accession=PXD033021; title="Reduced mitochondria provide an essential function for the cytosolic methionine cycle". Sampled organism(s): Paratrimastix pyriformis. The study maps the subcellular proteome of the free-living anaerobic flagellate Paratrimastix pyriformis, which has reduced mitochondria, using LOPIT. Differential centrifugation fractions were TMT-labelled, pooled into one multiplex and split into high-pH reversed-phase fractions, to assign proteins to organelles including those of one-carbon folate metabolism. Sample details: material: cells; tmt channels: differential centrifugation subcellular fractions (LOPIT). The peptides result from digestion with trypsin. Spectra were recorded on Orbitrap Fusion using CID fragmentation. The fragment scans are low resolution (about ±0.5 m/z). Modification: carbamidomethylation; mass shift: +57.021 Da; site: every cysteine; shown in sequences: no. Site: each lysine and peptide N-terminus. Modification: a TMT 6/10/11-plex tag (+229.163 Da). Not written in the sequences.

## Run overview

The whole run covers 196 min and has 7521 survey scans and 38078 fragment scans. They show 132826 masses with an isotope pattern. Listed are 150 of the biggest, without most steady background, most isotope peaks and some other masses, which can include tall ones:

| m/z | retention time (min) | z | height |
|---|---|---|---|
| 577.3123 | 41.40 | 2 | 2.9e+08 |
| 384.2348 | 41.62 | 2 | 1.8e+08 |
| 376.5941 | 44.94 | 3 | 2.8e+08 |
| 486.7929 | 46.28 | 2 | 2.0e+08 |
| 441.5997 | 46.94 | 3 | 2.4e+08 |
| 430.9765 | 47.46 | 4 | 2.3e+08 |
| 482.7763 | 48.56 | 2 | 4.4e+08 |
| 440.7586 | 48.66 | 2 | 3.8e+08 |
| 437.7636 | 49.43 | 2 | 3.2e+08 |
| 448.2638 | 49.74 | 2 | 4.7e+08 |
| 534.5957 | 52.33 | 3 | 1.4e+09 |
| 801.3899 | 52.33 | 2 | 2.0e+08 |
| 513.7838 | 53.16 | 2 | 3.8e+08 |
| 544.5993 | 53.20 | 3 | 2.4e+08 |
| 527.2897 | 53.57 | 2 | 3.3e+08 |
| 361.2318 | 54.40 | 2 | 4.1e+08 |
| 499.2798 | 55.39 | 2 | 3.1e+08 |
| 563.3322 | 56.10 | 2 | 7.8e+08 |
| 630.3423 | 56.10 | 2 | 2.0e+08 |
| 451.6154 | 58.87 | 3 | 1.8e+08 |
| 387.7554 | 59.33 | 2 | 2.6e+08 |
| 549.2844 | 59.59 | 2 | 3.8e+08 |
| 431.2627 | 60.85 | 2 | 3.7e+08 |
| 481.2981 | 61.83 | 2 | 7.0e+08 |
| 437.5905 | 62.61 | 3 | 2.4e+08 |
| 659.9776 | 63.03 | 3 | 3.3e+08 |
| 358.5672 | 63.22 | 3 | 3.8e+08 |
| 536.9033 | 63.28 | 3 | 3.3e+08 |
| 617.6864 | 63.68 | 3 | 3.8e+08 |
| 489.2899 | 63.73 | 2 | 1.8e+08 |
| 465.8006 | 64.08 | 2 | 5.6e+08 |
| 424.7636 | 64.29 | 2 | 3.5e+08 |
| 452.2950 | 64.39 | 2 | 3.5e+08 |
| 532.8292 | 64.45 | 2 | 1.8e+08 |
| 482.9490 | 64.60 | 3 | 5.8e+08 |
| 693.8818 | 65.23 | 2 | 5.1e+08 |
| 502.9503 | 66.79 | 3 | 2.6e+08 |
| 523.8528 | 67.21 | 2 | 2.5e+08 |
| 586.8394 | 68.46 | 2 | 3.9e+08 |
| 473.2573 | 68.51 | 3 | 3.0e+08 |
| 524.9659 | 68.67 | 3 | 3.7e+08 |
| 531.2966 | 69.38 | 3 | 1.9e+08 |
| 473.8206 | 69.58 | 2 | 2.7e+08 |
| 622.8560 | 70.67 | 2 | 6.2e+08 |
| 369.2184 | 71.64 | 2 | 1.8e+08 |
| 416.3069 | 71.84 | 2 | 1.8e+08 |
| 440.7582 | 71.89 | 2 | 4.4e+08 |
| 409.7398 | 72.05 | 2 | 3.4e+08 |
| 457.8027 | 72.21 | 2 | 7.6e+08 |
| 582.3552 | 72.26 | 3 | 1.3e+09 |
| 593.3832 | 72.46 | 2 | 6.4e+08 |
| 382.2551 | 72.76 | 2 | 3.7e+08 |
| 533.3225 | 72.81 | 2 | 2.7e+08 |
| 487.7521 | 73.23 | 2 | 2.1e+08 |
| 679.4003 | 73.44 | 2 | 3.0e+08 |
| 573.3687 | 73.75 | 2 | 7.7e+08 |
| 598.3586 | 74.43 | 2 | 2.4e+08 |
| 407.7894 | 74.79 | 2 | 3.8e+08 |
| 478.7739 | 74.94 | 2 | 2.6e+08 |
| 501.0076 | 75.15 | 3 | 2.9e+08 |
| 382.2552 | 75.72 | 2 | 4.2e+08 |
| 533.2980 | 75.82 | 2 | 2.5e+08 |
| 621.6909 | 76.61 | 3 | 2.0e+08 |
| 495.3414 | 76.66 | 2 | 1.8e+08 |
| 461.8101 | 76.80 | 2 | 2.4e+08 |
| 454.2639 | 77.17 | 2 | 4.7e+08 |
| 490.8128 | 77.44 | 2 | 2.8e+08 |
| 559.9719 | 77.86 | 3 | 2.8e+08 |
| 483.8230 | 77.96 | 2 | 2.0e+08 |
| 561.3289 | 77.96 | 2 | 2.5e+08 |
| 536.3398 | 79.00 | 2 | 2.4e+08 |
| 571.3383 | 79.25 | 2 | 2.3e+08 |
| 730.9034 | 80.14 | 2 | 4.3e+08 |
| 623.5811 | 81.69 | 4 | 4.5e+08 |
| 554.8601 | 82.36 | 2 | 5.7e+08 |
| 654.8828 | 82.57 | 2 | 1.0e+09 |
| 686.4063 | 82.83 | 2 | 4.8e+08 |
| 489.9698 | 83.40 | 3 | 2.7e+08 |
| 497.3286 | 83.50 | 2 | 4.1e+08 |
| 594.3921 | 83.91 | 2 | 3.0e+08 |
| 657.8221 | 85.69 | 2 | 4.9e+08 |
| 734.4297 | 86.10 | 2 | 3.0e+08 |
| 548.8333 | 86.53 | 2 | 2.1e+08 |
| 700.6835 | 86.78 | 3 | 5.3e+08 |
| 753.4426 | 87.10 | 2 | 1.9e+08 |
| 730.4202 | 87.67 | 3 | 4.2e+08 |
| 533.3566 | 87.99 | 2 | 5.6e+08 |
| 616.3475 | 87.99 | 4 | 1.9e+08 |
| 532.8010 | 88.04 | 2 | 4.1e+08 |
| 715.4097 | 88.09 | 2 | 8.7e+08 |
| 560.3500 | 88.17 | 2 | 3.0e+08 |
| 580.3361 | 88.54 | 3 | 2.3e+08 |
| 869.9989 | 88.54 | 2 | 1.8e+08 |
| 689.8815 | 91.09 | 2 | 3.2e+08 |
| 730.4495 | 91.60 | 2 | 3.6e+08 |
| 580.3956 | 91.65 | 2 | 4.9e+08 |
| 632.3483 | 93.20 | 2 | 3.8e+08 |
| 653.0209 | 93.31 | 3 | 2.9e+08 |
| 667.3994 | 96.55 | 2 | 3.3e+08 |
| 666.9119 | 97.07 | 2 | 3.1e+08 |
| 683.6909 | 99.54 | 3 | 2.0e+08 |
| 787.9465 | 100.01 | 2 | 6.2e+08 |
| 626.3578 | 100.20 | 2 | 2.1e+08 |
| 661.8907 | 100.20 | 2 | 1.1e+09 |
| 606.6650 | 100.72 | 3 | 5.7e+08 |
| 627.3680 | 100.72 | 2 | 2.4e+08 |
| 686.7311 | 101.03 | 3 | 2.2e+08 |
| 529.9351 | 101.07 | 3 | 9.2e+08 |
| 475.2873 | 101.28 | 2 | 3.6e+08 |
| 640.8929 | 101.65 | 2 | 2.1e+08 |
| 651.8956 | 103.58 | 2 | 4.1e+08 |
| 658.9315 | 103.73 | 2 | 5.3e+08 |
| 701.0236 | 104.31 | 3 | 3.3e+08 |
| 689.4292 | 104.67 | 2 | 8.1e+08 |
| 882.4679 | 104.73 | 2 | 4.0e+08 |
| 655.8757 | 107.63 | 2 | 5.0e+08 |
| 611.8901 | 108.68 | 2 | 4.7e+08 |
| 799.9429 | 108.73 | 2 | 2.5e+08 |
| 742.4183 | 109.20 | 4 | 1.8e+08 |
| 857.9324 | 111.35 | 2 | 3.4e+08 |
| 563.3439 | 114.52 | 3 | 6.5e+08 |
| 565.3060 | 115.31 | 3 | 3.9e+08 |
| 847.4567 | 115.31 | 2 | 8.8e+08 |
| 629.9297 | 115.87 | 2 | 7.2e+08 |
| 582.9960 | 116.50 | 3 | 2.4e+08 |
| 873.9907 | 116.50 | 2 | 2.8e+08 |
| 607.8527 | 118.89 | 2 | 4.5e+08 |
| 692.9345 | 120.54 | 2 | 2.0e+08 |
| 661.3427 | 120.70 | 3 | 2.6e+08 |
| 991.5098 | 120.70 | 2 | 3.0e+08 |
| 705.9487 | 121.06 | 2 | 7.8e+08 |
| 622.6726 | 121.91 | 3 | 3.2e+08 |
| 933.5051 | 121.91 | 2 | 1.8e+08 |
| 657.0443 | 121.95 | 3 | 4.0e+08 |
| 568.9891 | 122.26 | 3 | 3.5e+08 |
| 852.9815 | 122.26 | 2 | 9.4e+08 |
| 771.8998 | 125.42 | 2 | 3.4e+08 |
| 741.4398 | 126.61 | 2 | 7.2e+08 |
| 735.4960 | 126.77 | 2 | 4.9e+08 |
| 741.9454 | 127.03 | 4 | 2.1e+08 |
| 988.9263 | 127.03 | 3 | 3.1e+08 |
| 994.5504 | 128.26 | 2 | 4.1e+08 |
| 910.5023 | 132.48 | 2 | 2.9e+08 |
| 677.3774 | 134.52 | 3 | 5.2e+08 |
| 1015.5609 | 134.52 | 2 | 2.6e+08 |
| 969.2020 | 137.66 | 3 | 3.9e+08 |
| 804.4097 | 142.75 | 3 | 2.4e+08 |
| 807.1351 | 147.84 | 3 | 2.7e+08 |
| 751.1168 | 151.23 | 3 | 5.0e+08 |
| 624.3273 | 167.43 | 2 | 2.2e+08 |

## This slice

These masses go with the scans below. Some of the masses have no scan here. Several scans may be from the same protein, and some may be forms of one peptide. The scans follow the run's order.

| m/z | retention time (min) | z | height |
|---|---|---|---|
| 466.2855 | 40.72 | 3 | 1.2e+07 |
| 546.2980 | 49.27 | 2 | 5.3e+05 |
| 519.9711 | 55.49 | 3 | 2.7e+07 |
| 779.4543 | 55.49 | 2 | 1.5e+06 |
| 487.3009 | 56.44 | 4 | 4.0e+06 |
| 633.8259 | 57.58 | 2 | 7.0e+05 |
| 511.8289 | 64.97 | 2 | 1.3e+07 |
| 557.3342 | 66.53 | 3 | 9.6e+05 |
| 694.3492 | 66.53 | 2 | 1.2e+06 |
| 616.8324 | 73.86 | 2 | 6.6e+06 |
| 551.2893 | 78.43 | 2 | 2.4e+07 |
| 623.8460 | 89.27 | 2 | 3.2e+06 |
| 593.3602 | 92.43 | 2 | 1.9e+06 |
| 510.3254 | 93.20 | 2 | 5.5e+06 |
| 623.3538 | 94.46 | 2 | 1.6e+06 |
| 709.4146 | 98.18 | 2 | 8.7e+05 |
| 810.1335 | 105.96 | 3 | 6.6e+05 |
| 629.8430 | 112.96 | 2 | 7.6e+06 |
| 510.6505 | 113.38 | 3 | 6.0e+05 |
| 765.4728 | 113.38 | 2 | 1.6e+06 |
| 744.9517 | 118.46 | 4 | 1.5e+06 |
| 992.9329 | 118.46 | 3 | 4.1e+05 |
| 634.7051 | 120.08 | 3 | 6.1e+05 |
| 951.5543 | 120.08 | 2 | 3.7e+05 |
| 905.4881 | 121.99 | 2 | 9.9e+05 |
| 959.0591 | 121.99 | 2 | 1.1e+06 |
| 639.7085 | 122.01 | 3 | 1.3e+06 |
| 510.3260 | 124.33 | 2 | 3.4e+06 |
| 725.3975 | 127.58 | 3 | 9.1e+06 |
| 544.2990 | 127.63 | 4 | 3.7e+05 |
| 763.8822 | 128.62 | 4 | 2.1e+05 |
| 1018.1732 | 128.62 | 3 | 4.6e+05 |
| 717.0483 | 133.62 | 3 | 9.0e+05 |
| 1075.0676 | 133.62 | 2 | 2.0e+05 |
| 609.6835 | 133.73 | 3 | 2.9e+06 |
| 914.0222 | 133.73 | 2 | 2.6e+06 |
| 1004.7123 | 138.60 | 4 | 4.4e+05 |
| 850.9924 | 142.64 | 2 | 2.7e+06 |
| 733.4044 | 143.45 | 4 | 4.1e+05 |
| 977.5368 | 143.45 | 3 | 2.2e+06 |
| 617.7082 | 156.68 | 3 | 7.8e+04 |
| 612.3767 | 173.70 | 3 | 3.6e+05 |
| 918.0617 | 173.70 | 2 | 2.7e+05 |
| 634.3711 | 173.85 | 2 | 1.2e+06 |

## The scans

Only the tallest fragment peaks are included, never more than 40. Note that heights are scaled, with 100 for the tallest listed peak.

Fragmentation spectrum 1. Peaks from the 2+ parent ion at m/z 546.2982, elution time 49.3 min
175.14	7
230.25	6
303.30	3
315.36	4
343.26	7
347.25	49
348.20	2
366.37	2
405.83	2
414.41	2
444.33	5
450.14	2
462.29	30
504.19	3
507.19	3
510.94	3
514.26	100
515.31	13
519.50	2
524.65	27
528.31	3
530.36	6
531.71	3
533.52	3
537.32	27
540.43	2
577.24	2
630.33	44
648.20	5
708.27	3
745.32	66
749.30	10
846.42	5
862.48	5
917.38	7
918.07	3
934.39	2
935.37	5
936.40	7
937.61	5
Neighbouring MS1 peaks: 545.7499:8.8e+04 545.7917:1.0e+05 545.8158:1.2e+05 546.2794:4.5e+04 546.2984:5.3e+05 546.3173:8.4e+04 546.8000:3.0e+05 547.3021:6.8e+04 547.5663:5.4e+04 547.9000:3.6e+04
Explained peaks:
| m/z | ion |
|---|---|
| 745.32 | b5 |
| 347.25 | y3 |
| 630.33 | b4 |
| 462.29 | y4 |
| 537.32 | parent-H2O++ |
| 515.31 | b3 |
| 749.30 | y7 |
| 917.38 | b7 |
| 175.14 | y1 |
| 343.26 | b1 |
| 648.20 | y6 |
| 846.42 | b6 |
| 444.33 | b2 |
| 315.36 | a1 |
| 577.24 | y5 |
Possible identities: {"LTADDTAR": 0.99}

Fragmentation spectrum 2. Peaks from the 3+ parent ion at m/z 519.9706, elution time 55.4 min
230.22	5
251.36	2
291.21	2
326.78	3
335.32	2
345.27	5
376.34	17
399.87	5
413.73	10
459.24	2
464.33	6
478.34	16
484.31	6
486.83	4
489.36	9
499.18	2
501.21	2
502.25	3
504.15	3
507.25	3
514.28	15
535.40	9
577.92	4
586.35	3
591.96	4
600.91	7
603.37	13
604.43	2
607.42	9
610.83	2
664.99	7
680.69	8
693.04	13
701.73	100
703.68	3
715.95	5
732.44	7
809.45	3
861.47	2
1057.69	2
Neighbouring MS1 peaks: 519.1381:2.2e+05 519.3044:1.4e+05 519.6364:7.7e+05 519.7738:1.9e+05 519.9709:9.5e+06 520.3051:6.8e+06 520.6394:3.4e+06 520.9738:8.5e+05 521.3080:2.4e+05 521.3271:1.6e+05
Explained peaks:
| m/z | ion |
|---|---|
| 376.34 | y1 |
| 478.34 | b6++ |
| 514.28 | parent-H2O+++ |
| 603.37 | y3 |
| 413.73 | b5++ |
| 607.42 | y8++ |
| 489.36 | y2 |
| 535.40 | b7++ |
| 732.44 | y4 |
| 484.31 | b2-NH3 |
| 345.27 | b1 |
| 591.96 | b8++ |
| 809.45 | b5-NH3 |
| 586.35 | y3-NH3 |
| 1057.69 | y7 |
| 501.21 | b2 |
| 861.47 | y5 |
| 604.43 | y3 M+1 |
Possible identities: {"DRPVEENLK": 0.99}

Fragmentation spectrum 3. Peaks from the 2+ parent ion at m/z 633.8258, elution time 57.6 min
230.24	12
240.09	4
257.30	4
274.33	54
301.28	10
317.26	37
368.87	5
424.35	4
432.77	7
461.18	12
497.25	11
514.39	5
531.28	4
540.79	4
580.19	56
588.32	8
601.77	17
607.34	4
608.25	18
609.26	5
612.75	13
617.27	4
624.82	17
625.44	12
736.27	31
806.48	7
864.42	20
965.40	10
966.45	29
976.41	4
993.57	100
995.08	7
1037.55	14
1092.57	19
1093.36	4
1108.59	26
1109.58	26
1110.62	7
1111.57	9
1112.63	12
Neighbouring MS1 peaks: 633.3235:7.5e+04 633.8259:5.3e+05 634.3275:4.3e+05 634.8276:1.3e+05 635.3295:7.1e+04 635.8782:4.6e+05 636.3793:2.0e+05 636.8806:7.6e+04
Explained peaks:
| m/z | ion |
|---|---|
| 993.57 | b6 |
| 580.19 | a3 |
| 274.33 | y2 |
| 736.27 | b4 |
| 966.45 | y7 |
| 864.42 | b5 |
| 1092.57 | b7 |
| 608.25 | b3 |
| 624.82 | parent-H2O++ |
| 461.18 | b2 |
| 301.28 | b1 |
| 965.40 | a6 |
| 806.48 | y6 |
| 609.26 | b3 M+1 |
| 514.39 | y4-NH3 |
| 531.28 | y4 |
| 976.41 | b6-NH3 |
Possible identities: {"ACFQQEVR": 0.99}

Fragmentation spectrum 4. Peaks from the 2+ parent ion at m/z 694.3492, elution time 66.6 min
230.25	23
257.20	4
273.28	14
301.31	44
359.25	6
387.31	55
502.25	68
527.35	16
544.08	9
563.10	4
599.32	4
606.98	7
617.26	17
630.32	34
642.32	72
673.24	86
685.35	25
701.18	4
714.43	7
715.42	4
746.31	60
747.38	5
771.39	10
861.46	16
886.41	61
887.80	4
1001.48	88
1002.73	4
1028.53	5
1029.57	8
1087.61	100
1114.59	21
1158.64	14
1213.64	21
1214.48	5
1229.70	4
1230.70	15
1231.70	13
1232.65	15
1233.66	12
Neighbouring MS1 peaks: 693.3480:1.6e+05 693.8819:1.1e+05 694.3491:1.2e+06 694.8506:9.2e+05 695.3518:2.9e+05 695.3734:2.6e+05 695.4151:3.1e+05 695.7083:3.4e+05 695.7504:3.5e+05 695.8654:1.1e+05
Explained peaks:
| m/z | ion |
|---|---|
| 1087.61 | y9 |
| 1001.48 | b7 |
| 642.32 | b4 |
| 502.25 | y4 |
| 886.41 | b6 |
| 746.31 | y6 |
| 387.31 | y3 |
| 301.31 | b1 |
| 685.35 | parent-H2O++ |
| 1114.59 | b8 |
| 1213.64 | b9 |
| 617.26 | y5 |
| 861.46 | y7 |
| 527.35 | b3 |
| 273.28 | a1 |
| 771.39 | b5 |
| 1214.48 | b9 M+1 |
| 747.38 | y6 M+1 |
| 599.32 | y5-H2O |
| 257.20 | y2-NH3 |
Possible identities: {"APEDEDDIVR": 0.99}

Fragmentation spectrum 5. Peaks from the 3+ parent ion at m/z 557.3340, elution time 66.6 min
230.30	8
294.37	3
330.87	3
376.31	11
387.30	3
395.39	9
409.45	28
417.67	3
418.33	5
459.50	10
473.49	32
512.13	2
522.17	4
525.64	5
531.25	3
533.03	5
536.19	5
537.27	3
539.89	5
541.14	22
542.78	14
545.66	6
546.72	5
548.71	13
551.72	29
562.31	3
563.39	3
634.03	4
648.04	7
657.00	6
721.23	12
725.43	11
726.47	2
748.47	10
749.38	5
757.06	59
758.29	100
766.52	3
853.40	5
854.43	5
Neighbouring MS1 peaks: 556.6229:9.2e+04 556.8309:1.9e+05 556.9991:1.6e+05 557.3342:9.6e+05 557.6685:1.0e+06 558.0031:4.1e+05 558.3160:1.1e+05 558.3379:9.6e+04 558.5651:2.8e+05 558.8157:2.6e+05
Explained peaks:
| m/z | ion |
|---|---|
| 473.49 | b4++ |
| 551.72 | parent-H2O+++ |
| 409.45 | b3++ |
| 542.78 | y6++ |
| 376.31 | y1 |
| 725.43 | y3 |
| 648.04 | b6++ |
| 853.40 | y4 |
| 294.37 | b1++ |
| 562.31 | y2 |
| 726.47 | y3 M+1 |
Possible identities: {"KTEQYWK": 0.98}

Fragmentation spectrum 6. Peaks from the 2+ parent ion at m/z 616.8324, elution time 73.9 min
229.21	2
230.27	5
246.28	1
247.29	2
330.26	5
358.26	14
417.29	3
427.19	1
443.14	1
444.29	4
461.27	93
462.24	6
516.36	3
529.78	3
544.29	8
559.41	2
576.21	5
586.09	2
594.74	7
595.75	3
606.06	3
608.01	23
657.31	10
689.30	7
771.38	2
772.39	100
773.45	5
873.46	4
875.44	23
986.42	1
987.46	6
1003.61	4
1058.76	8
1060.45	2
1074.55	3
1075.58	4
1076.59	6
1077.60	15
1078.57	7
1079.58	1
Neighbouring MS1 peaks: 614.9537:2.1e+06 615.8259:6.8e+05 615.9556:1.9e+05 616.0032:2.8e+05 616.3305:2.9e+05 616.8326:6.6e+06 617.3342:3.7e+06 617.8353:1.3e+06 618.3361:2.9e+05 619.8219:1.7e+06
Explained peaks:
| m/z | ion |
|---|---|
| 772.39 | b4 |
| 461.27 | y4 |
| 875.44 | y7 |
| 608.01 | parent-H2O++ |
| 358.26 | b1 |
| 657.31 | b3 |
| 544.29 | b2 |
| 689.30 | y6 |
| 987.46 | b6 |
| 462.24 | y4 M+1 |
| 773.45 | b4 M+1 |
| 576.21 | y5 |
| 330.26 | a1 |
| 444.29 | y4-NH3 |
| 873.46 | b5 |
| 516.36 | a2 |
| 229.21 | y2-NH3 |
Possible identities: {"QWLDTNAR": 0.99}

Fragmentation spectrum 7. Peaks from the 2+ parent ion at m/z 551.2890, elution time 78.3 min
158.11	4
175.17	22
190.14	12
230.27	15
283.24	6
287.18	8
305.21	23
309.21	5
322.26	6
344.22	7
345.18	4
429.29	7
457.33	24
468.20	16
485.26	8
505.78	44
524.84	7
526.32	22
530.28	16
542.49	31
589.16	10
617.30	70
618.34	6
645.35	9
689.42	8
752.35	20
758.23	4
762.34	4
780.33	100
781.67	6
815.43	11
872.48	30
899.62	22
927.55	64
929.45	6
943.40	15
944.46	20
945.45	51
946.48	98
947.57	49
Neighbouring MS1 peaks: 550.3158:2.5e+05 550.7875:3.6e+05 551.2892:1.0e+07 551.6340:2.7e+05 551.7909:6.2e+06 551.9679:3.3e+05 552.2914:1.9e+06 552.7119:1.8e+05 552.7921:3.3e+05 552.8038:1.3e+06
Explained peaks:
| m/z | ion |
|---|---|
| 780.33 | b5 |
| 617.30 | b4 |
| 927.55 | b6 |
| 542.49 | parent-H2O++ |
| 457.33 | b3 |
| 305.21 | y2-NH3 |
| 175.17 | y1 |
| 468.20 | y3-NH3 |
| 815.43 | y6 |
| 645.35 | y4 |
| 287.18 | b1 |
| 485.26 | y3 |
| 344.22 | b2 |
| 429.29 | a3 |
| 618.34 | b4 M+1 |
| 322.26 | y2 |
| 158.11 | y1-NH3 |
| 762.34 | b5-H2O |
Possible identities: {"GGLCYFR": 0.99}

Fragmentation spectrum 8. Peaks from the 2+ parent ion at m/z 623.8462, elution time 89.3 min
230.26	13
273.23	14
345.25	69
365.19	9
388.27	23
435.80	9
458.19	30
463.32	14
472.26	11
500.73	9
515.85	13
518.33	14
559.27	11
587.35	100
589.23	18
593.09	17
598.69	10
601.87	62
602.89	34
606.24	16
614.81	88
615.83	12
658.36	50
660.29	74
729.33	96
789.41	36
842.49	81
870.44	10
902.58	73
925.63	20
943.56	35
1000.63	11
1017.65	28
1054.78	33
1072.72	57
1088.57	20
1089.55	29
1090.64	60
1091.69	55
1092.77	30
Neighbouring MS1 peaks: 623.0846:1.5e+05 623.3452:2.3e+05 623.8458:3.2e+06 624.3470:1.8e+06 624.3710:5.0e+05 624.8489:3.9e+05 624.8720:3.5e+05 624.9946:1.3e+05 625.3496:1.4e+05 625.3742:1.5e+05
Explained peaks:
| m/z | ion |
|---|---|
| 587.35 | b3 |
| 729.33 | b5 |
| 614.81 | parent-H2O++ |
| 842.49 | b6 |
| 660.29 | y6 |
| 902.58 | y8 |
| 345.25 | b1 |
| 1072.72 | b8 |
| 658.36 | b4 |
| 789.41 | y7 |
| 943.56 | b7 |
| 458.19 | b2 |
| 388.27 | y3-NH3 |
| 925.63 | b7-H2O |
| 589.23 | y5 |
| 518.33 | y4 |
| 559.27 | a3 |
Possible identities: {"DLEAALTER": 0.99}

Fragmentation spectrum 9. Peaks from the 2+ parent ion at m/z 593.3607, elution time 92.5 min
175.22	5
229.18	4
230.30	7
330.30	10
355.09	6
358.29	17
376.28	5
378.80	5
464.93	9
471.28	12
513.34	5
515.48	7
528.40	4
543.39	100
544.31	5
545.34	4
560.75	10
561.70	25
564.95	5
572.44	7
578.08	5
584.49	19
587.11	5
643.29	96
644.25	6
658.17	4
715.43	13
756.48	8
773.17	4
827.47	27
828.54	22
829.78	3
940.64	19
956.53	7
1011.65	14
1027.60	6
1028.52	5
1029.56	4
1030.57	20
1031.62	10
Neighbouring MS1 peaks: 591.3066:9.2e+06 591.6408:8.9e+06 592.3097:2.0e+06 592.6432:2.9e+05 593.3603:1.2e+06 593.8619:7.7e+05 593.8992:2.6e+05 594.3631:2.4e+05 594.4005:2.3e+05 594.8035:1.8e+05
Explained peaks:
| m/z | ion |
|---|---|
| 543.39 | y5 |
| 643.29 | b4 |
| 827.47 | b6 |
| 828.54 | y8 |
| 584.49 | parent-H2O++ |
| 940.64 | b7 |
| 358.29 | b1 |
| 1011.65 | b8 |
| 715.43 | y7 |
| 471.28 | b2 |
| 330.30 | a1 |
| 756.48 | b5 |
| 644.25 | b4 M+1 |
| 544.31 | y5 M+1 |
| 175.22 | y1 |
| 528.40 | b3 |
| 229.18 | y2-NH3 |
Possible identities: {"QLGDLALAR": 0.99}

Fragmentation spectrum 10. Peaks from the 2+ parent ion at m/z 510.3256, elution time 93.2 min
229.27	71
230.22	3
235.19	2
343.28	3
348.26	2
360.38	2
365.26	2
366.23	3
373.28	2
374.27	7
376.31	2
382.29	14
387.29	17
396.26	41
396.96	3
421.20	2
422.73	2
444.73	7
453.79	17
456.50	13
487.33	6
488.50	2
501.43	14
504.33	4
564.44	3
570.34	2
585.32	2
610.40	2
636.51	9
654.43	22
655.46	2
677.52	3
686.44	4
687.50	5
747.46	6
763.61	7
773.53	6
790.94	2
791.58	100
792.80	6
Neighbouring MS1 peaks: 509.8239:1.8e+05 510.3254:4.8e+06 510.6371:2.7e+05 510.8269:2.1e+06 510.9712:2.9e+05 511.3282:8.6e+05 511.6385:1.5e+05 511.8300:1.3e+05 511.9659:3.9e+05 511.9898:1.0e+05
Explained peaks:
| m/z | ion |
|---|---|
| 791.58 | b5 |
| 229.27 | y2 |
| 396.26 | b5++ |
| 654.43 | b4 |
| 501.43 | parent-H2O++ |
| 456.50 | b2 |
| 636.51 | b4-H2O |
| 763.61 | a5 |
| 773.53 | b5-H2O |
| 343.28 | b1 |
| 564.44 | y5 |
| 366.23 | y3 |
| 677.52 | y6 |
| 348.26 | y3-H2O |
| 655.46 | b4 M+1 |
Possible identities: {"ILPTHPL": 0.50, "LLPTHPL": 0.50}
Mass alone cannot separate the I and L versions.

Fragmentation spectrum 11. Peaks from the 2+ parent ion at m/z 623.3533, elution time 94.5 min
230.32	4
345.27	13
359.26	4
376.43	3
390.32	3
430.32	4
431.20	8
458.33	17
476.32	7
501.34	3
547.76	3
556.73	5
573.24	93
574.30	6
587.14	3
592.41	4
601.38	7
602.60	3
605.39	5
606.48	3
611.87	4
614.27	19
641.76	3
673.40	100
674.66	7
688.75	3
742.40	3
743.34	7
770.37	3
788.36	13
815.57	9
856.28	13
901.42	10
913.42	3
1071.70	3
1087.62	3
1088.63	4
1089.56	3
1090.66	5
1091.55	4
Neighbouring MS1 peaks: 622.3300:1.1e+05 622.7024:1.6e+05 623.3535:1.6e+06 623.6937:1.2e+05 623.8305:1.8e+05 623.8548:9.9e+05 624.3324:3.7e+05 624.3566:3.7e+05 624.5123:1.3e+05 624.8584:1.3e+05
Explained peaks:
| m/z | ion |
|---|---|
| 673.40 | y6 |
| 573.24 | b3 |
| 614.27 | parent-H2O++ |
| 345.27 | y3 |
| 901.42 | b6 |
| 574.30 | b3 M+1 |
| 1071.70 | b8 |
Possible identities: {"LTEAEQGLR": 0.70}

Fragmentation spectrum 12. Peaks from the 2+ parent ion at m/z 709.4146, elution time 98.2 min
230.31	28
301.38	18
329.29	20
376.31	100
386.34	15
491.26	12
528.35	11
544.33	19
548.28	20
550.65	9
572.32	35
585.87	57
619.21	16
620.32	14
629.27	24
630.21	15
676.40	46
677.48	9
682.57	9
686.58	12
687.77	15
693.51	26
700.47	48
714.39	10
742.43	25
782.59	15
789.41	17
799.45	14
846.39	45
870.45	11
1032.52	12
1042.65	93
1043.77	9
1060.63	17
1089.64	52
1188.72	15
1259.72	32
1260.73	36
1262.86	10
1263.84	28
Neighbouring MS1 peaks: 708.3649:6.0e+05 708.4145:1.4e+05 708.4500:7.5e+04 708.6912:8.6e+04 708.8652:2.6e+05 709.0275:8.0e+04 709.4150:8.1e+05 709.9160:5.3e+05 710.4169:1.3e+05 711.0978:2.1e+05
Explained peaks:
| m/z | ion |
|---|---|
| 376.31 | y1 |
| 1042.65 | b9 |
| 1089.64 | y9 |
| 700.47 | parent-H2O++ |
| 676.40 | y5 |
| 846.39 | y7 |
| 572.32 | b3 |
| 742.43 | b5 |
| 629.27 | b4 |
| 548.28 | y3 |
| 329.29 | b1 |
| 544.33 | a3 |
| 301.38 | a1 |
| 789.41 | y6 |
| 619.21 | y4 |
| 386.34 | b2 |
| 799.45 | b6 |
| 491.26 | y2 |
| 1032.52 | y8 |
| 870.45 | b7 |
| 714.39 | a5 |
| 1043.77 | b9 M+1 |
| 677.48 | y5 M+1 |
Possible identities: {"VGWGLGAGDK": 0.99}

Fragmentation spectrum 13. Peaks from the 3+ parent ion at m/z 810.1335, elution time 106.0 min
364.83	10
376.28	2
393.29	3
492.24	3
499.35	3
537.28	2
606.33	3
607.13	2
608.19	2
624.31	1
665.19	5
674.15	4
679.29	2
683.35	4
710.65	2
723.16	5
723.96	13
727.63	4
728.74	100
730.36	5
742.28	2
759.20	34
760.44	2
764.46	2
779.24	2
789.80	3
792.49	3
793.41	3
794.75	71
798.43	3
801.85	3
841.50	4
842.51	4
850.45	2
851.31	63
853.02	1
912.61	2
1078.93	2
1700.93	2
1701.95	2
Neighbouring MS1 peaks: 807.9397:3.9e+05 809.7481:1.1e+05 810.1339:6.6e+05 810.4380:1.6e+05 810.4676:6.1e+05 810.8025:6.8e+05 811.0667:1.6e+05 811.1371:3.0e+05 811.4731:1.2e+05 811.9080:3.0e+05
Explained peaks:
| m/z | ion |
|---|---|
| 794.75 | b15++ |
| 851.31 | b16++ |
| 759.20 | b14++ |
| 364.83 | y5++ |
| 683.35 | b5 |
| 841.50 | y6 |
| 499.35 | b3 |
| 492.24 | y8++ |
| 1700.93 | b16 |
| 1701.95 | b16 M+1 |
| 912.61 | y7 |
| 376.28 | y1 |
Possible identities: {"APTPSPPPAETAVAALPPGTK": 0.90}

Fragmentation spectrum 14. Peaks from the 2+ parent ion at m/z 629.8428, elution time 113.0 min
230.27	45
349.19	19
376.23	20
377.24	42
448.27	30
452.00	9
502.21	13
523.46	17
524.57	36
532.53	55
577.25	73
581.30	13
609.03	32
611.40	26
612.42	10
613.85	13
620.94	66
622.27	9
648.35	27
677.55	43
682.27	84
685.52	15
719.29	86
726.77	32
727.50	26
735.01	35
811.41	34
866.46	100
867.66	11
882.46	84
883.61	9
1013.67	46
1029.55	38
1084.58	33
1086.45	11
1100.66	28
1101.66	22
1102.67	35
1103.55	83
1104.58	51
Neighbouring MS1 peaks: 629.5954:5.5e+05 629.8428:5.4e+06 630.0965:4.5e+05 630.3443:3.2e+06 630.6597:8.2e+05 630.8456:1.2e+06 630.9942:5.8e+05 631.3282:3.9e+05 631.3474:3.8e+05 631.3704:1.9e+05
Explained peaks:
| m/z | ion |
|---|---|
| 866.46 | b6 |
| 719.29 | b5 |
| 682.27 | y6 |
| 882.46 | y8 |
| 577.25 | b3 |
| 620.94 | parent-H2O++ |
| 1013.67 | b7 |
| 377.24 | b1 |
| 811.41 | y7 |
| 1084.58 | b8 |
| 448.27 | b2 |
| 648.35 | b4 |
| 611.40 | y5 |
| 376.23 | y3-NH3 |
| 349.19 | a1 |
| 612.42 | y5 M+1 |
| 883.61 | y8 M+1 |
Possible identities: {"FAEAAFFAR": 0.99}

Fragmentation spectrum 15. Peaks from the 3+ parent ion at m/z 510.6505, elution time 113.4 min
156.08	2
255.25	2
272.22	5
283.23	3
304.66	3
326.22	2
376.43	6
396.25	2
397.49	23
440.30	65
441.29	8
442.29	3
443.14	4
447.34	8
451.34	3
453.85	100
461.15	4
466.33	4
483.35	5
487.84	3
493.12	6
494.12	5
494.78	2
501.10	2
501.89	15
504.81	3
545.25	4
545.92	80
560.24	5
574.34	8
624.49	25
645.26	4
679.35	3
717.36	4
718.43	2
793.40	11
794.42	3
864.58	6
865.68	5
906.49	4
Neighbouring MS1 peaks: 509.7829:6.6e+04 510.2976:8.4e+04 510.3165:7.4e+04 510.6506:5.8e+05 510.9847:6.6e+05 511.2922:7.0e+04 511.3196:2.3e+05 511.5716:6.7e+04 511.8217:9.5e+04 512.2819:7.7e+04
Explained peaks:
| m/z | ion |
|---|---|
| 453.85 | b7++ |
| 545.92 | b9++ |
| 440.30 | y4 |
| 624.49 | y6 |
| 397.49 | b6++ |
| 793.40 | b6 |
| 441.29 | y4 M+1 |
| 483.35 | a3 |
| 272.22 | y2 |
| 906.49 | b7 |
| 794.42 | b6 M+1 |
| 679.35 | b5 |
| 326.22 | y3-NH3 |
| 255.25 | y2-NH3 |
Possible identities: {"APIPANLLAPAPR": 0.90}

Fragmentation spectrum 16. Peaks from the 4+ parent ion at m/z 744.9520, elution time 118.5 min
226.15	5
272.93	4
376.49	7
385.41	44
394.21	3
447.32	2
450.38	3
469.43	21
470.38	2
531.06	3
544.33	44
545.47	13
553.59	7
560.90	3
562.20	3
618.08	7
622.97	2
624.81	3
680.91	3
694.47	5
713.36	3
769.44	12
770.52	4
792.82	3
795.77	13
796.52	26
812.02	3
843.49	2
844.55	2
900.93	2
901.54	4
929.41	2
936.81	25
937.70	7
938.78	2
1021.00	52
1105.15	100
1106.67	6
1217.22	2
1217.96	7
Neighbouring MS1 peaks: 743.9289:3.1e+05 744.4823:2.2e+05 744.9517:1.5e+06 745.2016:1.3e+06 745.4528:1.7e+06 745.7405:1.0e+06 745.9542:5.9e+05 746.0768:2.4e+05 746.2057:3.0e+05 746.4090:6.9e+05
Explained peaks:
| m/z | ion |
|---|---|
| 1105.15 | b17++ |
| 1021.00 | b15++ |
| 385.41 | y5++ |
| 544.33 | y3 |
| 936.81 | b13++ |
| 469.43 | y7++ |
| 795.77 | b10++ |
| 545.47 | y3 M+1 |
| 769.44 | y5 |
| 553.59 | y9++ |
| 376.49 | y1 |
| 770.52 | y5 M+1 |
| 272.93 | y3++ |
| 1217.22 | b19++ |
| 447.32 | y2 |
| 844.55 | b11++ |
Possible identities: {"TQTLTAQFLKPLAPAPAPQPAK": 0.90}

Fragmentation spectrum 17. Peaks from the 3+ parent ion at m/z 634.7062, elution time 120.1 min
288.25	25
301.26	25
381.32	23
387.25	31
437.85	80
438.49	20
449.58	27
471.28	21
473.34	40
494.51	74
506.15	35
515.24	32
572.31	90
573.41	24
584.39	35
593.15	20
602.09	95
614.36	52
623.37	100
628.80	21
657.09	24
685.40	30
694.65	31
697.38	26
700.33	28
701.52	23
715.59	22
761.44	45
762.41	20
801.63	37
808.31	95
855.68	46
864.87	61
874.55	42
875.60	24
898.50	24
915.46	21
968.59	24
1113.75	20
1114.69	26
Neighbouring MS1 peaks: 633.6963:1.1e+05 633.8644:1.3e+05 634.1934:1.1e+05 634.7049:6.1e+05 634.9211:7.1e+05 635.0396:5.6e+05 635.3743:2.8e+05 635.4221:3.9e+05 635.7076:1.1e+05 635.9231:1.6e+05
Explained peaks:
| m/z | ion |
|---|---|
| 602.09 | b9++ |
| 808.31 | b13++ |
| 572.31 | y5 |
| 494.51 | b7++ |
| 864.87 | b14++ |
| 614.36 | b4 |
| 855.68 | b14-H2O++ |
| 761.44 | b5 |
| 874.55 | b6 |
| 515.24 | b3 or y4 |
| 387.25 | y3 |
| 694.65 | y12++ or b11++ |
| 685.40 | b11-H2O++ or y12-H2O++ |
| 700.33 | y6 |
| 288.25 | y2 |
| 875.60 | b6 M+1 |
| 898.50 | y8-NH3 |
| 657.09 | b10-H2O++ |
| 573.41 | y5 M+1 |
| 381.32 | b5++ |
| 915.46 | y8 |
| 628.80 | parent-H2O+++ |
| 762.41 | b5 M+1 |
Possible identities: {"SPTVFIINTQGQVLR": 0.99}

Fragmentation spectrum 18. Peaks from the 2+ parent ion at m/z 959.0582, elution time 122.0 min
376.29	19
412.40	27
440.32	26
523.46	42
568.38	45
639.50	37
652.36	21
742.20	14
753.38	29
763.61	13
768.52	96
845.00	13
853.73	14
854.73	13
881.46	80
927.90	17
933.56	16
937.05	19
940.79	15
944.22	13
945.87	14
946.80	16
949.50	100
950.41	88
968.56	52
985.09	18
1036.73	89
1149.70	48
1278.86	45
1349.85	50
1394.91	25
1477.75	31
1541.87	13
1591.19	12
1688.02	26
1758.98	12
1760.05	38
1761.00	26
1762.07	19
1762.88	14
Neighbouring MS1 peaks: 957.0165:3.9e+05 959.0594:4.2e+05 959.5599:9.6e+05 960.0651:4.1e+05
Explained peaks:
| m/z | ion |
|---|---|
| 949.50 | y6 |
| 768.52 | b5 |
| 1036.73 | y7 |
| 881.46 | b6 |
| 968.56 | b7 |
| 1349.85 | y10 |
| 1149.70 | y8 |
| 1278.86 | y9 |
| 568.38 | b3 |
| 523.46 | y2 |
| 639.50 | b4 |
| 1477.75 | y11 |
| 753.38 | y4 |
| 412.40 | a2 |
| 440.32 | b2 |
| 1394.91 | b11 |
| 652.36 | y3 |
| 376.29 | y1 |
| 1541.87 | b12 |
| 1591.19 | y12 |
Possible identities: {"PIQAELSPVTEFK": 0.99}

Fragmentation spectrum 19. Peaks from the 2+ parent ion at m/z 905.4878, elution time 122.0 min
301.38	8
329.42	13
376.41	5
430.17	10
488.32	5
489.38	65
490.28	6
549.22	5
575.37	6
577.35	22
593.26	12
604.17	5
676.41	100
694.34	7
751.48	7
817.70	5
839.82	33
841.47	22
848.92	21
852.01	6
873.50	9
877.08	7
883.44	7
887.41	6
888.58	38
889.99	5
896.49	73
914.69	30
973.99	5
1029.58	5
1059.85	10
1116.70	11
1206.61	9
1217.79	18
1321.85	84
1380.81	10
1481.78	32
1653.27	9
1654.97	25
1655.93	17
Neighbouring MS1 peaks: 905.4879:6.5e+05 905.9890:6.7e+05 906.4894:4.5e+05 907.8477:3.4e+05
Explained peaks:
| m/z | ion |
|---|---|
| 676.41 | b4-H2O |
| 1321.85 | b9 |
| 489.38 | y2 |
| 839.82 | b10++ |
| 1481.78 | y10 |
| 914.69 | y5 |
| 1217.79 | y8 |
| 329.42 | b1 |
| 593.26 | b3 |
| 1116.70 | y7 |
| 430.17 | b2 |
| 1380.81 | y9 |
| 1059.85 | b7 |
| 1206.61 | b8 |
| 301.38 | a1 |
| 694.34 | b4 |
| 751.48 | y4 |
| 575.37 | b3-H2O |
| 490.28 | y2 M+1 |
| 1029.58 | y6 |
Possible identities: {"VTYTSDYFDKL": 0.99}

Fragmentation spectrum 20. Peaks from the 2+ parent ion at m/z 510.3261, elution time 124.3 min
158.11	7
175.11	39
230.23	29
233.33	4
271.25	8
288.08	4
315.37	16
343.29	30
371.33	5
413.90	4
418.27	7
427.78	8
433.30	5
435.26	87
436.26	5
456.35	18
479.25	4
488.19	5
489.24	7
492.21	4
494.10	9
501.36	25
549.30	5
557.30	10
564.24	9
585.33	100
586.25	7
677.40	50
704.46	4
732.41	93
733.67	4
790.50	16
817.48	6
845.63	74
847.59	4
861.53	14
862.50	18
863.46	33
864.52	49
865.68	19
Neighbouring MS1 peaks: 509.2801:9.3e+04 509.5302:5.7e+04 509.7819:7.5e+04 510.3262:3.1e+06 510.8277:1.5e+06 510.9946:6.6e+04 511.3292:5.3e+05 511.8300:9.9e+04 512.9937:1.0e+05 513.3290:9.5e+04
Explained peaks:
| m/z | ion |
|---|---|
| 677.40 | y6 |
| 343.29 | b1 |
| 501.36 | parent-H2O++ |
| 456.35 | b2 |
| 315.37 | a1 |
| 564.24 | y5 |
Possible identities: {"ILPTHPL": 0.40, "LLPTHPL": 0.40}
Mass alone cannot separate the I and L versions.

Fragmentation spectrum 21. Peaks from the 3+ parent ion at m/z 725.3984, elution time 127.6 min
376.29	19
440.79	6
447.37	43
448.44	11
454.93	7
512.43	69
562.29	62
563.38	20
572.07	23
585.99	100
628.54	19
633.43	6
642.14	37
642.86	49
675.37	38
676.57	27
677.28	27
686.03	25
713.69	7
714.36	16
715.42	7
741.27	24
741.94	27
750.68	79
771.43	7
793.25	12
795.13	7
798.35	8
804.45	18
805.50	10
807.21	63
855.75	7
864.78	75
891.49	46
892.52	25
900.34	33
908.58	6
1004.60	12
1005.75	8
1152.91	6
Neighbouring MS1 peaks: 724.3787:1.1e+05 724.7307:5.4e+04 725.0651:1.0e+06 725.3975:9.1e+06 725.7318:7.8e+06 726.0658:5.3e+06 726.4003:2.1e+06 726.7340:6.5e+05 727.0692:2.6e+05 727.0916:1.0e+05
Explained peaks:
| m/z | ion |
|---|---|
| 585.99 | b8++ |
| 750.68 | b11++ |
| 864.78 | b13++ |
| 512.43 | b7++ |
| 807.21 | b12++ |
| 562.29 | y3 |
| 891.49 | y6 |
| 447.37 | y2 |
| 675.37 | y4 |
| 642.14 | b9++ |
| 900.34 | b14++ |
| 892.52 | y6 M+1 |
| 686.03 | b10++ |
| 741.27 | b11-H2O++ |
| 563.38 | y3 M+1 |
| 376.29 | y1 |
| 804.45 | y5 |
| 714.36 | b4 |
| 1004.60 | y7 |
| 448.44 | y2 M+1 |
| 805.50 | y5 M+1 |
| 1005.75 | y7 M+1 |
| 454.93 | b6++ |
| 771.43 | b5 |
| 715.42 | b4 M+1 |
| 633.43 | b9-H2O++ |
Possible identities: {"ELLEGHDFLSELDAK": 0.99}

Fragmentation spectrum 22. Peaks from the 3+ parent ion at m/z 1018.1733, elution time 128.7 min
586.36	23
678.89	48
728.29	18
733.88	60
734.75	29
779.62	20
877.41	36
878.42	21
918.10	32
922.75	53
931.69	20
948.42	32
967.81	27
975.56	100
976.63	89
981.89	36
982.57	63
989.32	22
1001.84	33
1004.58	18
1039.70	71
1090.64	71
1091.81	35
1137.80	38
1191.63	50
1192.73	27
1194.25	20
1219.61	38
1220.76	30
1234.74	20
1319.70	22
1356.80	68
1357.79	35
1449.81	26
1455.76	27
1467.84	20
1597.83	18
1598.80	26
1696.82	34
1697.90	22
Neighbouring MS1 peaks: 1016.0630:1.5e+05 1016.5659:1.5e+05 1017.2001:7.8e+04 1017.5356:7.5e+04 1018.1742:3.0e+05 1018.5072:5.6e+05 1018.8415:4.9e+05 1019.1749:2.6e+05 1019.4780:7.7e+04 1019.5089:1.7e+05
Explained peaks:
| m/z | ion |
|---|---|
| 975.56 | y9 |
| 1039.70 | b15++ |
| 1090.64 | y10 |
| 1356.80 | y12 |
| 733.88 | b10++ |
| 1191.63 | b8 |
| 678.89 | y12++ |
| 1219.61 | y11 |
| 1137.80 | b17++ |
| 877.41 | b5 |
| 981.89 | b14++ |
| 1357.79 | y12 M+1 |
| 1091.81 | y10 M+1 |
| 1696.82 | b12 |
| 948.42 | b6 |
| 1220.76 | y11 M+1 |
| 1192.73 | b8 M+1 |
| 1455.76 | y13 |
| 586.36 | b3 |
| 1319.70 | b9 |
| 989.32 | y17++ |
| 1697.90 | b12 M+1 |
| 931.69 | y16++ |
| 779.62 | y7 |
| 1194.25 | b18++ |
| 1597.83 | b11 |
| 728.29 | y13++ |
Possible identities: {"DLQYQAQDQFMVHEDPVLATAFTR": 0.99}

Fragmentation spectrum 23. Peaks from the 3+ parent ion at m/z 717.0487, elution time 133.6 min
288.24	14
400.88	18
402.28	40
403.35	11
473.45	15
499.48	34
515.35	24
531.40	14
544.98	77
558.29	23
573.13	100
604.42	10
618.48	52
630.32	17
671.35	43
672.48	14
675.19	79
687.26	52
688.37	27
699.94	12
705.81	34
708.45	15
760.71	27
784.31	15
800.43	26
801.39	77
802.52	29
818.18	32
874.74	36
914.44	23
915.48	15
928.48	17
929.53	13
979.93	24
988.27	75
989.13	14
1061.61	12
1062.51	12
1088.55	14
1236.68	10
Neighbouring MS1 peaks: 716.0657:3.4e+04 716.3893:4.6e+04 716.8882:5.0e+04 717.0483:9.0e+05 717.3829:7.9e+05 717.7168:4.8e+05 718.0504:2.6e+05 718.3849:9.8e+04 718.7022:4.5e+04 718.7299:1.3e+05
Explained peaks:
| m/z | ion |
|---|---|
| 675.19 | y11++ or b10++ |
| 544.98 | b8++ |
| 801.39 | y7 |
| 988.27 | b16++ |
| 618.48 | b9++ |
| 687.26 | y6 |
| 671.35 | b5 |
| 402.28 | y3 |
| 874.74 | b14++ |
| 818.18 | b13++ |
| 802.52 | y7 M+1 |
| 760.71 | b12++ |
| 688.37 | y6 M+1 |
| 800.43 | b6 |
| 515.35 | y4 |
| 558.29 | b4 |
| 914.44 | y8 |
| 630.32 | y5 |
| 928.48 | b7 |
| 915.48 | y8 M+1 |
| 784.31 | y7-NH3 |
| 288.24 | y2 |
| 1088.55 | b8 |
| 672.48 | b5 M+1 |
| 531.40 | y9++ |
| 1061.61 | y9 |
| 403.35 | y3 M+1 |
Possible identities: {"GSLALEQCFLNGDINIR": 0.99}

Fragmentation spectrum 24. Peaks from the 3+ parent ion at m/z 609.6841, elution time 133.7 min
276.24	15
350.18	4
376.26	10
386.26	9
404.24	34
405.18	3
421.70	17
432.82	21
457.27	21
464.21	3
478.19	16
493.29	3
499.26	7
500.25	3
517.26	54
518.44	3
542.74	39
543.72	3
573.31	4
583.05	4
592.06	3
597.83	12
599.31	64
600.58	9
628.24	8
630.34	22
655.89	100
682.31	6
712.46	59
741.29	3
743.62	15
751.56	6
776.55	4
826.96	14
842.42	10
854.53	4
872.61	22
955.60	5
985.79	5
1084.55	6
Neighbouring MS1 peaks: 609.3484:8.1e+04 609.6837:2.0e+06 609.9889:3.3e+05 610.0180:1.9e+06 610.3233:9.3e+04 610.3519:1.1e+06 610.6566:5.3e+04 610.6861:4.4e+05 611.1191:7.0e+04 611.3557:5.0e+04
Explained peaks:
| m/z | ion |
|---|---|
| 655.89 | b9++ |
| 599.31 | b8++ |
| 712.46 | b10++ |
| 517.26 | y4 |
| 542.74 | b7++ |
| 404.24 | y3 |
| 872.61 | y7 |
| 630.34 | y5 |
| 457.27 | b2 |
| 421.70 | b5++ |
| 478.19 | b6++ |
| 276.24 | y2 |
| 743.62 | y6 |
| 826.96 | b12++ |
| 842.42 | b5 |
| 386.26 | y3-H2O |
| 628.24 | y10-H2O++ |
| 499.26 | y4-H2O |
| 682.31 | b4 |
| 1084.55 | b7 |
| 955.60 | b6 |
| 776.55 | b11++ |
| 854.53 | y7-H2O |
| 573.31 | y9++ |
| 493.29 | y8++ |
| 518.44 | y4 M+1 |
| 405.18 | y3 M+1 |
Possible identities: {"QVPQCIELLLQTR": 0.99}

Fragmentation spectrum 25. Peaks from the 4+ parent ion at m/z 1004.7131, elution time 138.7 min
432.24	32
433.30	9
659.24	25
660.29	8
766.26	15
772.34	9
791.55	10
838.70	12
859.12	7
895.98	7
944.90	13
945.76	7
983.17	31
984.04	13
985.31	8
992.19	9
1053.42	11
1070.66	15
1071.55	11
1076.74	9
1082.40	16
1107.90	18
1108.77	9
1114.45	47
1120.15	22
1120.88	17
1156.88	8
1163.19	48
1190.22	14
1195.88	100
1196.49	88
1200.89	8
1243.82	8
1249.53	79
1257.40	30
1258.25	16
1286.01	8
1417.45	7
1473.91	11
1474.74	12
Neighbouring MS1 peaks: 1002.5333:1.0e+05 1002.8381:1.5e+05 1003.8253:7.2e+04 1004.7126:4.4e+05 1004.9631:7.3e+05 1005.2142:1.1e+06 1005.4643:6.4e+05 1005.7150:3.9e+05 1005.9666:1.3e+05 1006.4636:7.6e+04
Explained peaks:
| m/z | ion |
|---|---|
| 1195.88 | b28+++ |
| 432.24 | y3 |
| 983.17 | b22+++ |
| 1257.40 | b18++ |
| 659.24 | y5 |
| 1120.15 | b26+++ |
| 1107.90 | b16++ |
| 1082.40 | b25+++ |
| 766.26 | b10++ |
| 1070.66 | y9 |
| 944.90 | b21+++ |
| 838.70 | b18+++ |
| 1473.91 | b22++ |
| 1053.42 | b24+++ or y9-NH3 |
| 1071.55 | y9 M+1 |
| 772.34 | y6 |
| 433.30 | y3 M+1 |
| 660.29 | y5 M+1 |
| 1200.89 | b17++ |
| 1286.01 | b19++ |
| 1243.82 | y21++ |
| 895.98 | b20+++ |
Possible identities: {"LYDHLFMHEDPNEVEDWLGDM[Oxidation]NPNSLQVCPR": 0.85}

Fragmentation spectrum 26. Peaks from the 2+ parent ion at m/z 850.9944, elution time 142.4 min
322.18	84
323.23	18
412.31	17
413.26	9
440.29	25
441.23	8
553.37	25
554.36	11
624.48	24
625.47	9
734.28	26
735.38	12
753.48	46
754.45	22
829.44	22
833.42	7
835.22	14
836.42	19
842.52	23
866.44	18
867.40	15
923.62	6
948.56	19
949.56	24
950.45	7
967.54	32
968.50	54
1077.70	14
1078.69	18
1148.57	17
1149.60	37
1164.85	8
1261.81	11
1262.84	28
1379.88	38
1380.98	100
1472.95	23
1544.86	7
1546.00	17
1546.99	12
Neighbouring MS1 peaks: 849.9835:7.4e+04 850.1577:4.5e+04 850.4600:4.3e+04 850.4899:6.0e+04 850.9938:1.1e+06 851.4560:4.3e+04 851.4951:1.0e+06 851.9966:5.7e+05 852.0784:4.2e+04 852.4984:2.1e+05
Explained peaks: none made
Possible identities: none found

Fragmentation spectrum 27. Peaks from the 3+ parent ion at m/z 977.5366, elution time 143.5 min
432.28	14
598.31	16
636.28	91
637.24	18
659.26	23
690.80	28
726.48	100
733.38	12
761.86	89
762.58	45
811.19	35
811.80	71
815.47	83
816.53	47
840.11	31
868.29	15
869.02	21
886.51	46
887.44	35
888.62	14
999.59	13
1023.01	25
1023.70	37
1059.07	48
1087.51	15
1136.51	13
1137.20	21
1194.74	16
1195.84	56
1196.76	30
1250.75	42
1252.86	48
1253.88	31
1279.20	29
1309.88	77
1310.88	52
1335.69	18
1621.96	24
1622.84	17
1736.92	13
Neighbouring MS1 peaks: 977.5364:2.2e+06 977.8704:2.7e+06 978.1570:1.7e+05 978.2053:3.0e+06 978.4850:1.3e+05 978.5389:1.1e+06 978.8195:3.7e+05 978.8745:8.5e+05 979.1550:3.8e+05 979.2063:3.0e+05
Explained peaks:
| m/z | ion |
|---|---|
| 636.28 | b3 |
| 815.47 | y8 |
| 1309.88 | y14 |
| 811.80 | b14++ |
| 1195.84 | y12 |
| 1310.88 | y14 M+1 |
| 1252.86 | y13 |
| 1059.07 | b20++ |
| 816.53 | y8 M+1 |
| 886.51 | y9 |
| 840.11 | b15++ |
| 1253.88 | y13 M+1 |
| 1196.76 | y12 M+1 |
| 1023.01 | b19++ |
| 1621.96 | b14 |
| 659.26 | y6 |
| 1335.69 | b26++ |
| 637.24 | b3 M+1 |
| 1622.84 | b14 M+1 |
| 598.31 | y12++ or b9++ |
| 1194.74 | b9 |
| 1087.51 | b21++ |
| 432.28 | y4 |
| 1736.92 | y19 |
| 999.59 | y10 |
| 1136.51 | b22++ |
| 733.38 | b4 |
Possible identities: {"DYQPPPPGLEGAAVGGPVIAGVNLGLSR": 0.90}

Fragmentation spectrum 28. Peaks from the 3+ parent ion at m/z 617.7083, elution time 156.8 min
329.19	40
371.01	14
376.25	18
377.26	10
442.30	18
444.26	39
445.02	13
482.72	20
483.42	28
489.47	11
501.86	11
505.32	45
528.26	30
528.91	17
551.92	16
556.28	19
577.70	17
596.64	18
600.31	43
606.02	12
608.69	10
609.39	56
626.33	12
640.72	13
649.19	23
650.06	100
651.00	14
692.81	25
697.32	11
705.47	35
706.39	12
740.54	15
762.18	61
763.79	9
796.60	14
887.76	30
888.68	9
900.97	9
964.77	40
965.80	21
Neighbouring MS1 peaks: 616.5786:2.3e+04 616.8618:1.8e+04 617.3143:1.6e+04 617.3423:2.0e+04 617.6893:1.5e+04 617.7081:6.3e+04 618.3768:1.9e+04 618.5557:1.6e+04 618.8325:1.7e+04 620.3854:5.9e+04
Explained peaks:
| m/z | ion |
|---|---|
| 762.18 | y15++ or b13++ |
| 609.39 | b4-H2O or y6-NH3 |
| 964.77 | y10 |
| 329.19 | y3 or b1 |
| 528.26 | b8++ |
| 649.19 | b11++ |
| 965.80 | y10 M+1 |
| 482.72 | y10++ |
| 556.28 | y11++ |
| 442.30 | y4 |
| 740.54 | b5 |
| 796.60 | y8 |
| 626.33 | y6 |
| 697.32 | y7 |
Possible identities: {"VNALLM[Oxidation]PAVAALLGPR": 0.90}

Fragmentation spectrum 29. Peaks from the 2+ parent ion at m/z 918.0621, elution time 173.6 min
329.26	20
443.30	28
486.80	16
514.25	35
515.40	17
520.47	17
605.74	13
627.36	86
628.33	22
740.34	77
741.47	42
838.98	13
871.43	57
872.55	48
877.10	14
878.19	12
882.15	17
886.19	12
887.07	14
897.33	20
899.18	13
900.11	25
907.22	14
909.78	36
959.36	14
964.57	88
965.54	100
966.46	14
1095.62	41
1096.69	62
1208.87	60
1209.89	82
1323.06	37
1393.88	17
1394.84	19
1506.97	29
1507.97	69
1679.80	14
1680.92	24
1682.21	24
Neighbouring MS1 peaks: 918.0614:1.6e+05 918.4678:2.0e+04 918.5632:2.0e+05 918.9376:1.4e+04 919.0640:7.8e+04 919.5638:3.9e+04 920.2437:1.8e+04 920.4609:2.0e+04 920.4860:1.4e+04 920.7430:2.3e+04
Explained peaks:
| m/z | ion |
|---|---|
| 964.57 | y10 |
| 627.36 | b4 |
| 1209.89 | b10 |
| 740.34 | b5 |
| 1208.87 | y12 |
| 871.43 | b6 |
| 741.47 | b5 M+1 |
| 1095.62 | y11 |
| 514.25 | b3 |
| 1506.97 | y15 or b13 |
| 443.30 | b2 |
| 628.33 | b4 M+1 |
| 329.26 | y3 or b1 |
| 1393.88 | b12 |
Possible identities: {"VNALLMPAVAALLGPR": 0.99}

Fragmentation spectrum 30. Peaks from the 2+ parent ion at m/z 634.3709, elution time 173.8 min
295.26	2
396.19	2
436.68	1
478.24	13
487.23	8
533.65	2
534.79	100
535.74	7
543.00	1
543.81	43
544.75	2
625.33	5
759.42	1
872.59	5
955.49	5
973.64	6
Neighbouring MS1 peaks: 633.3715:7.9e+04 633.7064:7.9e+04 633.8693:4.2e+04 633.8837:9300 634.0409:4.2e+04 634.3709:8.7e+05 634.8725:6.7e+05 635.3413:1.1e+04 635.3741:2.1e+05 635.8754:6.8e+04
Explained peaks:
| m/z | ion |
|---|---|
| 973.64 | b7 |
| 625.33 | parent-H2O++ |
| 955.49 | b7-H2O |
| 872.59 | b6 |
| 295.26 | y2 |
| 396.19 | y3 |
| 759.42 | b5 |
Possible identities: {"DLSTLLTIY": 0.90}

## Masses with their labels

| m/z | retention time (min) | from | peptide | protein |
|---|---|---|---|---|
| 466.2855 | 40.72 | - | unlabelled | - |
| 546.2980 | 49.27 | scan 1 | LTADDTAR | Uncharacterized protein (A0ABQ8U7T9) |
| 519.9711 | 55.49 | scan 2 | DRPVEENLK | glutamine--tRNA ligase (A0ABQ8URK0) |
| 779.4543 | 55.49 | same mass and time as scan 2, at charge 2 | DRPVEENLK | glutamine--tRNA ligase (A0ABQ8URK0) |
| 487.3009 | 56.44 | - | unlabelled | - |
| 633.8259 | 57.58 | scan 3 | ACFQQEVR | TmcB/TmcC TPR repeats domain-containing protein (A0ABQ8UHF3) |
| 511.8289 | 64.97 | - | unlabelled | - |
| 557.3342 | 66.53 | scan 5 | KTEQYWK | Uncharacterized protein (A0ABQ8U7T9) |
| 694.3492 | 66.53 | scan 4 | APEDEDDIVR | Splicing factor U2AF 50 kDa subunit (A0ABQ8UD87) |
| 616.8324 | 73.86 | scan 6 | QWLDTNAR | glutamine--tRNA ligase (A0ABQ8URK0) |
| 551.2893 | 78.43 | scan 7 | GGLCYFR | glutamine--tRNA ligase (A0ABQ8URK0) |
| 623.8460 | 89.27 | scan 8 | DLEAALTER | Uncharacterized protein (A0ABQ8U7T9) |
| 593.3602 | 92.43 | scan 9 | QLGDLALAR | Coatomer subunit beta (A0ABQ8U621) |
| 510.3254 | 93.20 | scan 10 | ILPTHPL (I or L uncertain) | TmcB/TmcC TPR repeats domain-containing protein (A0ABQ8UHF3) |
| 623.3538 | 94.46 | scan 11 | LTEAEQGLR (uncertain) | Uncharacterized protein (A0ABQ8U7T9), if the peptide is right |
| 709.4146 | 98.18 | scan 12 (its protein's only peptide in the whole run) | VGWGLGAGDK | TM2 domain-containing protein (A0ABQ8UH91) (rests on one peptide) |
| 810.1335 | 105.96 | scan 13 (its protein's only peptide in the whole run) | APTPSPPPAETAVAALPPGTK | Uncharacterized protein (A0ABQ8UI28) (rests on one peptide) |
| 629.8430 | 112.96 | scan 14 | FAEAAFFAR | Coatomer subunit beta (A0ABQ8U621) |
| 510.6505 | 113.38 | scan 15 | APIPANLLAPAPR | Uncharacterized protein (A0ABQ8U7T9) |
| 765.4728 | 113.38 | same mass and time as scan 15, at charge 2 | APIPANLLAPAPR | Uncharacterized protein (A0ABQ8U7T9) |
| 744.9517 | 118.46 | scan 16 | TQTLTAQFLKPLAPAPAPQPAK | Nucleolar protein 9 (A0ABQ8URE1) |
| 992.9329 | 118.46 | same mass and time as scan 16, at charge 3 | TQTLTAQFLKPLAPAPAPQPAK | Nucleolar protein 9 (A0ABQ8URE1) |
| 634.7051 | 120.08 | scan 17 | SPTVFIINTQGQVLR | WD40 repeat-containing protein SMU1 (A0ABQ8UKC7) |
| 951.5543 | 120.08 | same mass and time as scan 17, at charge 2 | SPTVFIINTQGQVLR | WD40 repeat-containing protein SMU1 (A0ABQ8UKC7) |
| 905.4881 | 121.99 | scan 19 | VTYTSDYFDKL | glutamine--tRNA ligase (A0ABQ8URK0) |
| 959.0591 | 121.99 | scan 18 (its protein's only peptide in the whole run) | PIQAELSPVTEFK | Splicing factor U2af 38 kDa subunit (A0ABQ8UDX5) (rests on one peptide) |
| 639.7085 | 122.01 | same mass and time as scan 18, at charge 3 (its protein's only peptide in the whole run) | PIQAELSPVTEFK | Splicing factor U2af 38 kDa subunit (A0ABQ8UDX5) (rests on one peptide) |
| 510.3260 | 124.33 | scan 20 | ILPTHPL (only a guess) | TmcB/TmcC TPR repeats domain-containing protein (A0ABQ8UHF3), if the peptide is right |
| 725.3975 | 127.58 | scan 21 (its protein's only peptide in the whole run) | ELLEGHDFLSELDAK | Multi Antimicrobial Extrusion (A0ABQ8US49) (rests on one peptide) |
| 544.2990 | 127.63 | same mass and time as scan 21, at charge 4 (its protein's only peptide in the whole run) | ELLEGHDFLSELDAK | Multi Antimicrobial Extrusion (A0ABQ8US49) (rests on one peptide) |
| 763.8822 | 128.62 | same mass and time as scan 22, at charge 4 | DLQYQAQDQFMVHEDPVLATAFTR | WD40 repeat-containing protein SMU1 (A0ABQ8UKC7) |
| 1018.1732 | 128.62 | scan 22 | DLQYQAQDQFMVHEDPVLATAFTR | WD40 repeat-containing protein SMU1 (A0ABQ8UKC7) |
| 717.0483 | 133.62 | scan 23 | GSLALEQCFLNGDINIR | Nucleolar protein 9 (A0ABQ8URE1) |
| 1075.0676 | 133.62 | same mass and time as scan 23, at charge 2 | GSLALEQCFLNGDINIR | Nucleolar protein 9 (A0ABQ8URE1) |
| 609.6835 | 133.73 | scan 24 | QVPQCIELLLQTR | Coatomer subunit beta (A0ABQ8U621) |
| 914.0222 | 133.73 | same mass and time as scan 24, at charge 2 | QVPQCIELLLQTR | Coatomer subunit beta (A0ABQ8U621) |
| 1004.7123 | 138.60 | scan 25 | LYDHLFMHEDPNEVEDWLGDM[Oxidation]NPNSLQVCPR | glutamine--tRNA ligase (A0ABQ8URK0) |
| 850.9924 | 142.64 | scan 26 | unlabelled | - |
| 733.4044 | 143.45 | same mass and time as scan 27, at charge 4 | DYQPPPPGLEGAAVGGPVIAGVNLGLSR | Splicing factor U2AF 50 kDa subunit (A0ABQ8UD87) |
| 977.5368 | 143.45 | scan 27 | DYQPPPPGLEGAAVGGPVIAGVNLGLSR | Splicing factor U2AF 50 kDa subunit (A0ABQ8UD87) |
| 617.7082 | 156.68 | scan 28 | VNALLM[Oxidation]PAVAALLGPR | glutamine--tRNA ligase (A0ABQ8URK0) |
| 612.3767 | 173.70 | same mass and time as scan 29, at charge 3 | VNALLMPAVAALLGPR | glutamine--tRNA ligase (A0ABQ8URK0) |
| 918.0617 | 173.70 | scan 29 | VNALLMPAVAALLGPR | glutamine--tRNA ligase (A0ABQ8URK0) |
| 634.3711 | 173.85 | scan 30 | DLSTLLTIY | Coatomer subunit beta (A0ABQ8U621) |

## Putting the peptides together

- Scans 1, 5, 8 and 15: 4 peptides of Uncharacterized protein (PAPYR_9687, A0ABQ8U7T9). These scans cover residues 15-27, 217-225, 647-653 and 670-677 of its 1267 residues. Scan 11 may belong here too.
- Scans 2, 6, 7, 19, 25, 28 and 29: 6 peptides of glutamine--tRNA ligase (PAPYR_2615, A0ABQ8URK0). These scans cover residues 139-154, 272-278, 309-319, 356-364, 541-548 and 672-702 of its 764 residues.
- Scans 3 and 10: 2 peptides of TmcB/TmcC TPR repeats domain-containing protein (PAPYR_5647, A0ABQ8UHF3). These scans cover residues 2152-2159 and 2216-2222 of its 2258 residues. Scan 20 may belong here too.
- Scans 4 and 27: 2 peptides of Splicing factor U2AF 50 kDa subunit (PAPYR_10408, A0ABQ8UD87). These scans cover residues 321-348 and 587-596 of its 701 residues.
- Scans 9, 14, 24 and 30: 4 peptides of Coatomer subunit beta (PAPYR_10406, A0ABQ8U621). These scans cover residues 40-48, 63-71, 105-117 and 119-127 of its 408 residues.
- Scans 16 and 23: 2 peptides of Nucleolar protein 9 (PAPYR_1844, A0ABQ8URE1). These scans cover residues 619-635 and 686-707 of its 841 residues.
- Scans 17 and 22: 2 peptides of WD40 repeat-containing protein SMU1 (PAPYR_6118, A0ABQ8UKC7). These scans cover residues 292-315 and 495-509 of its 591 residues.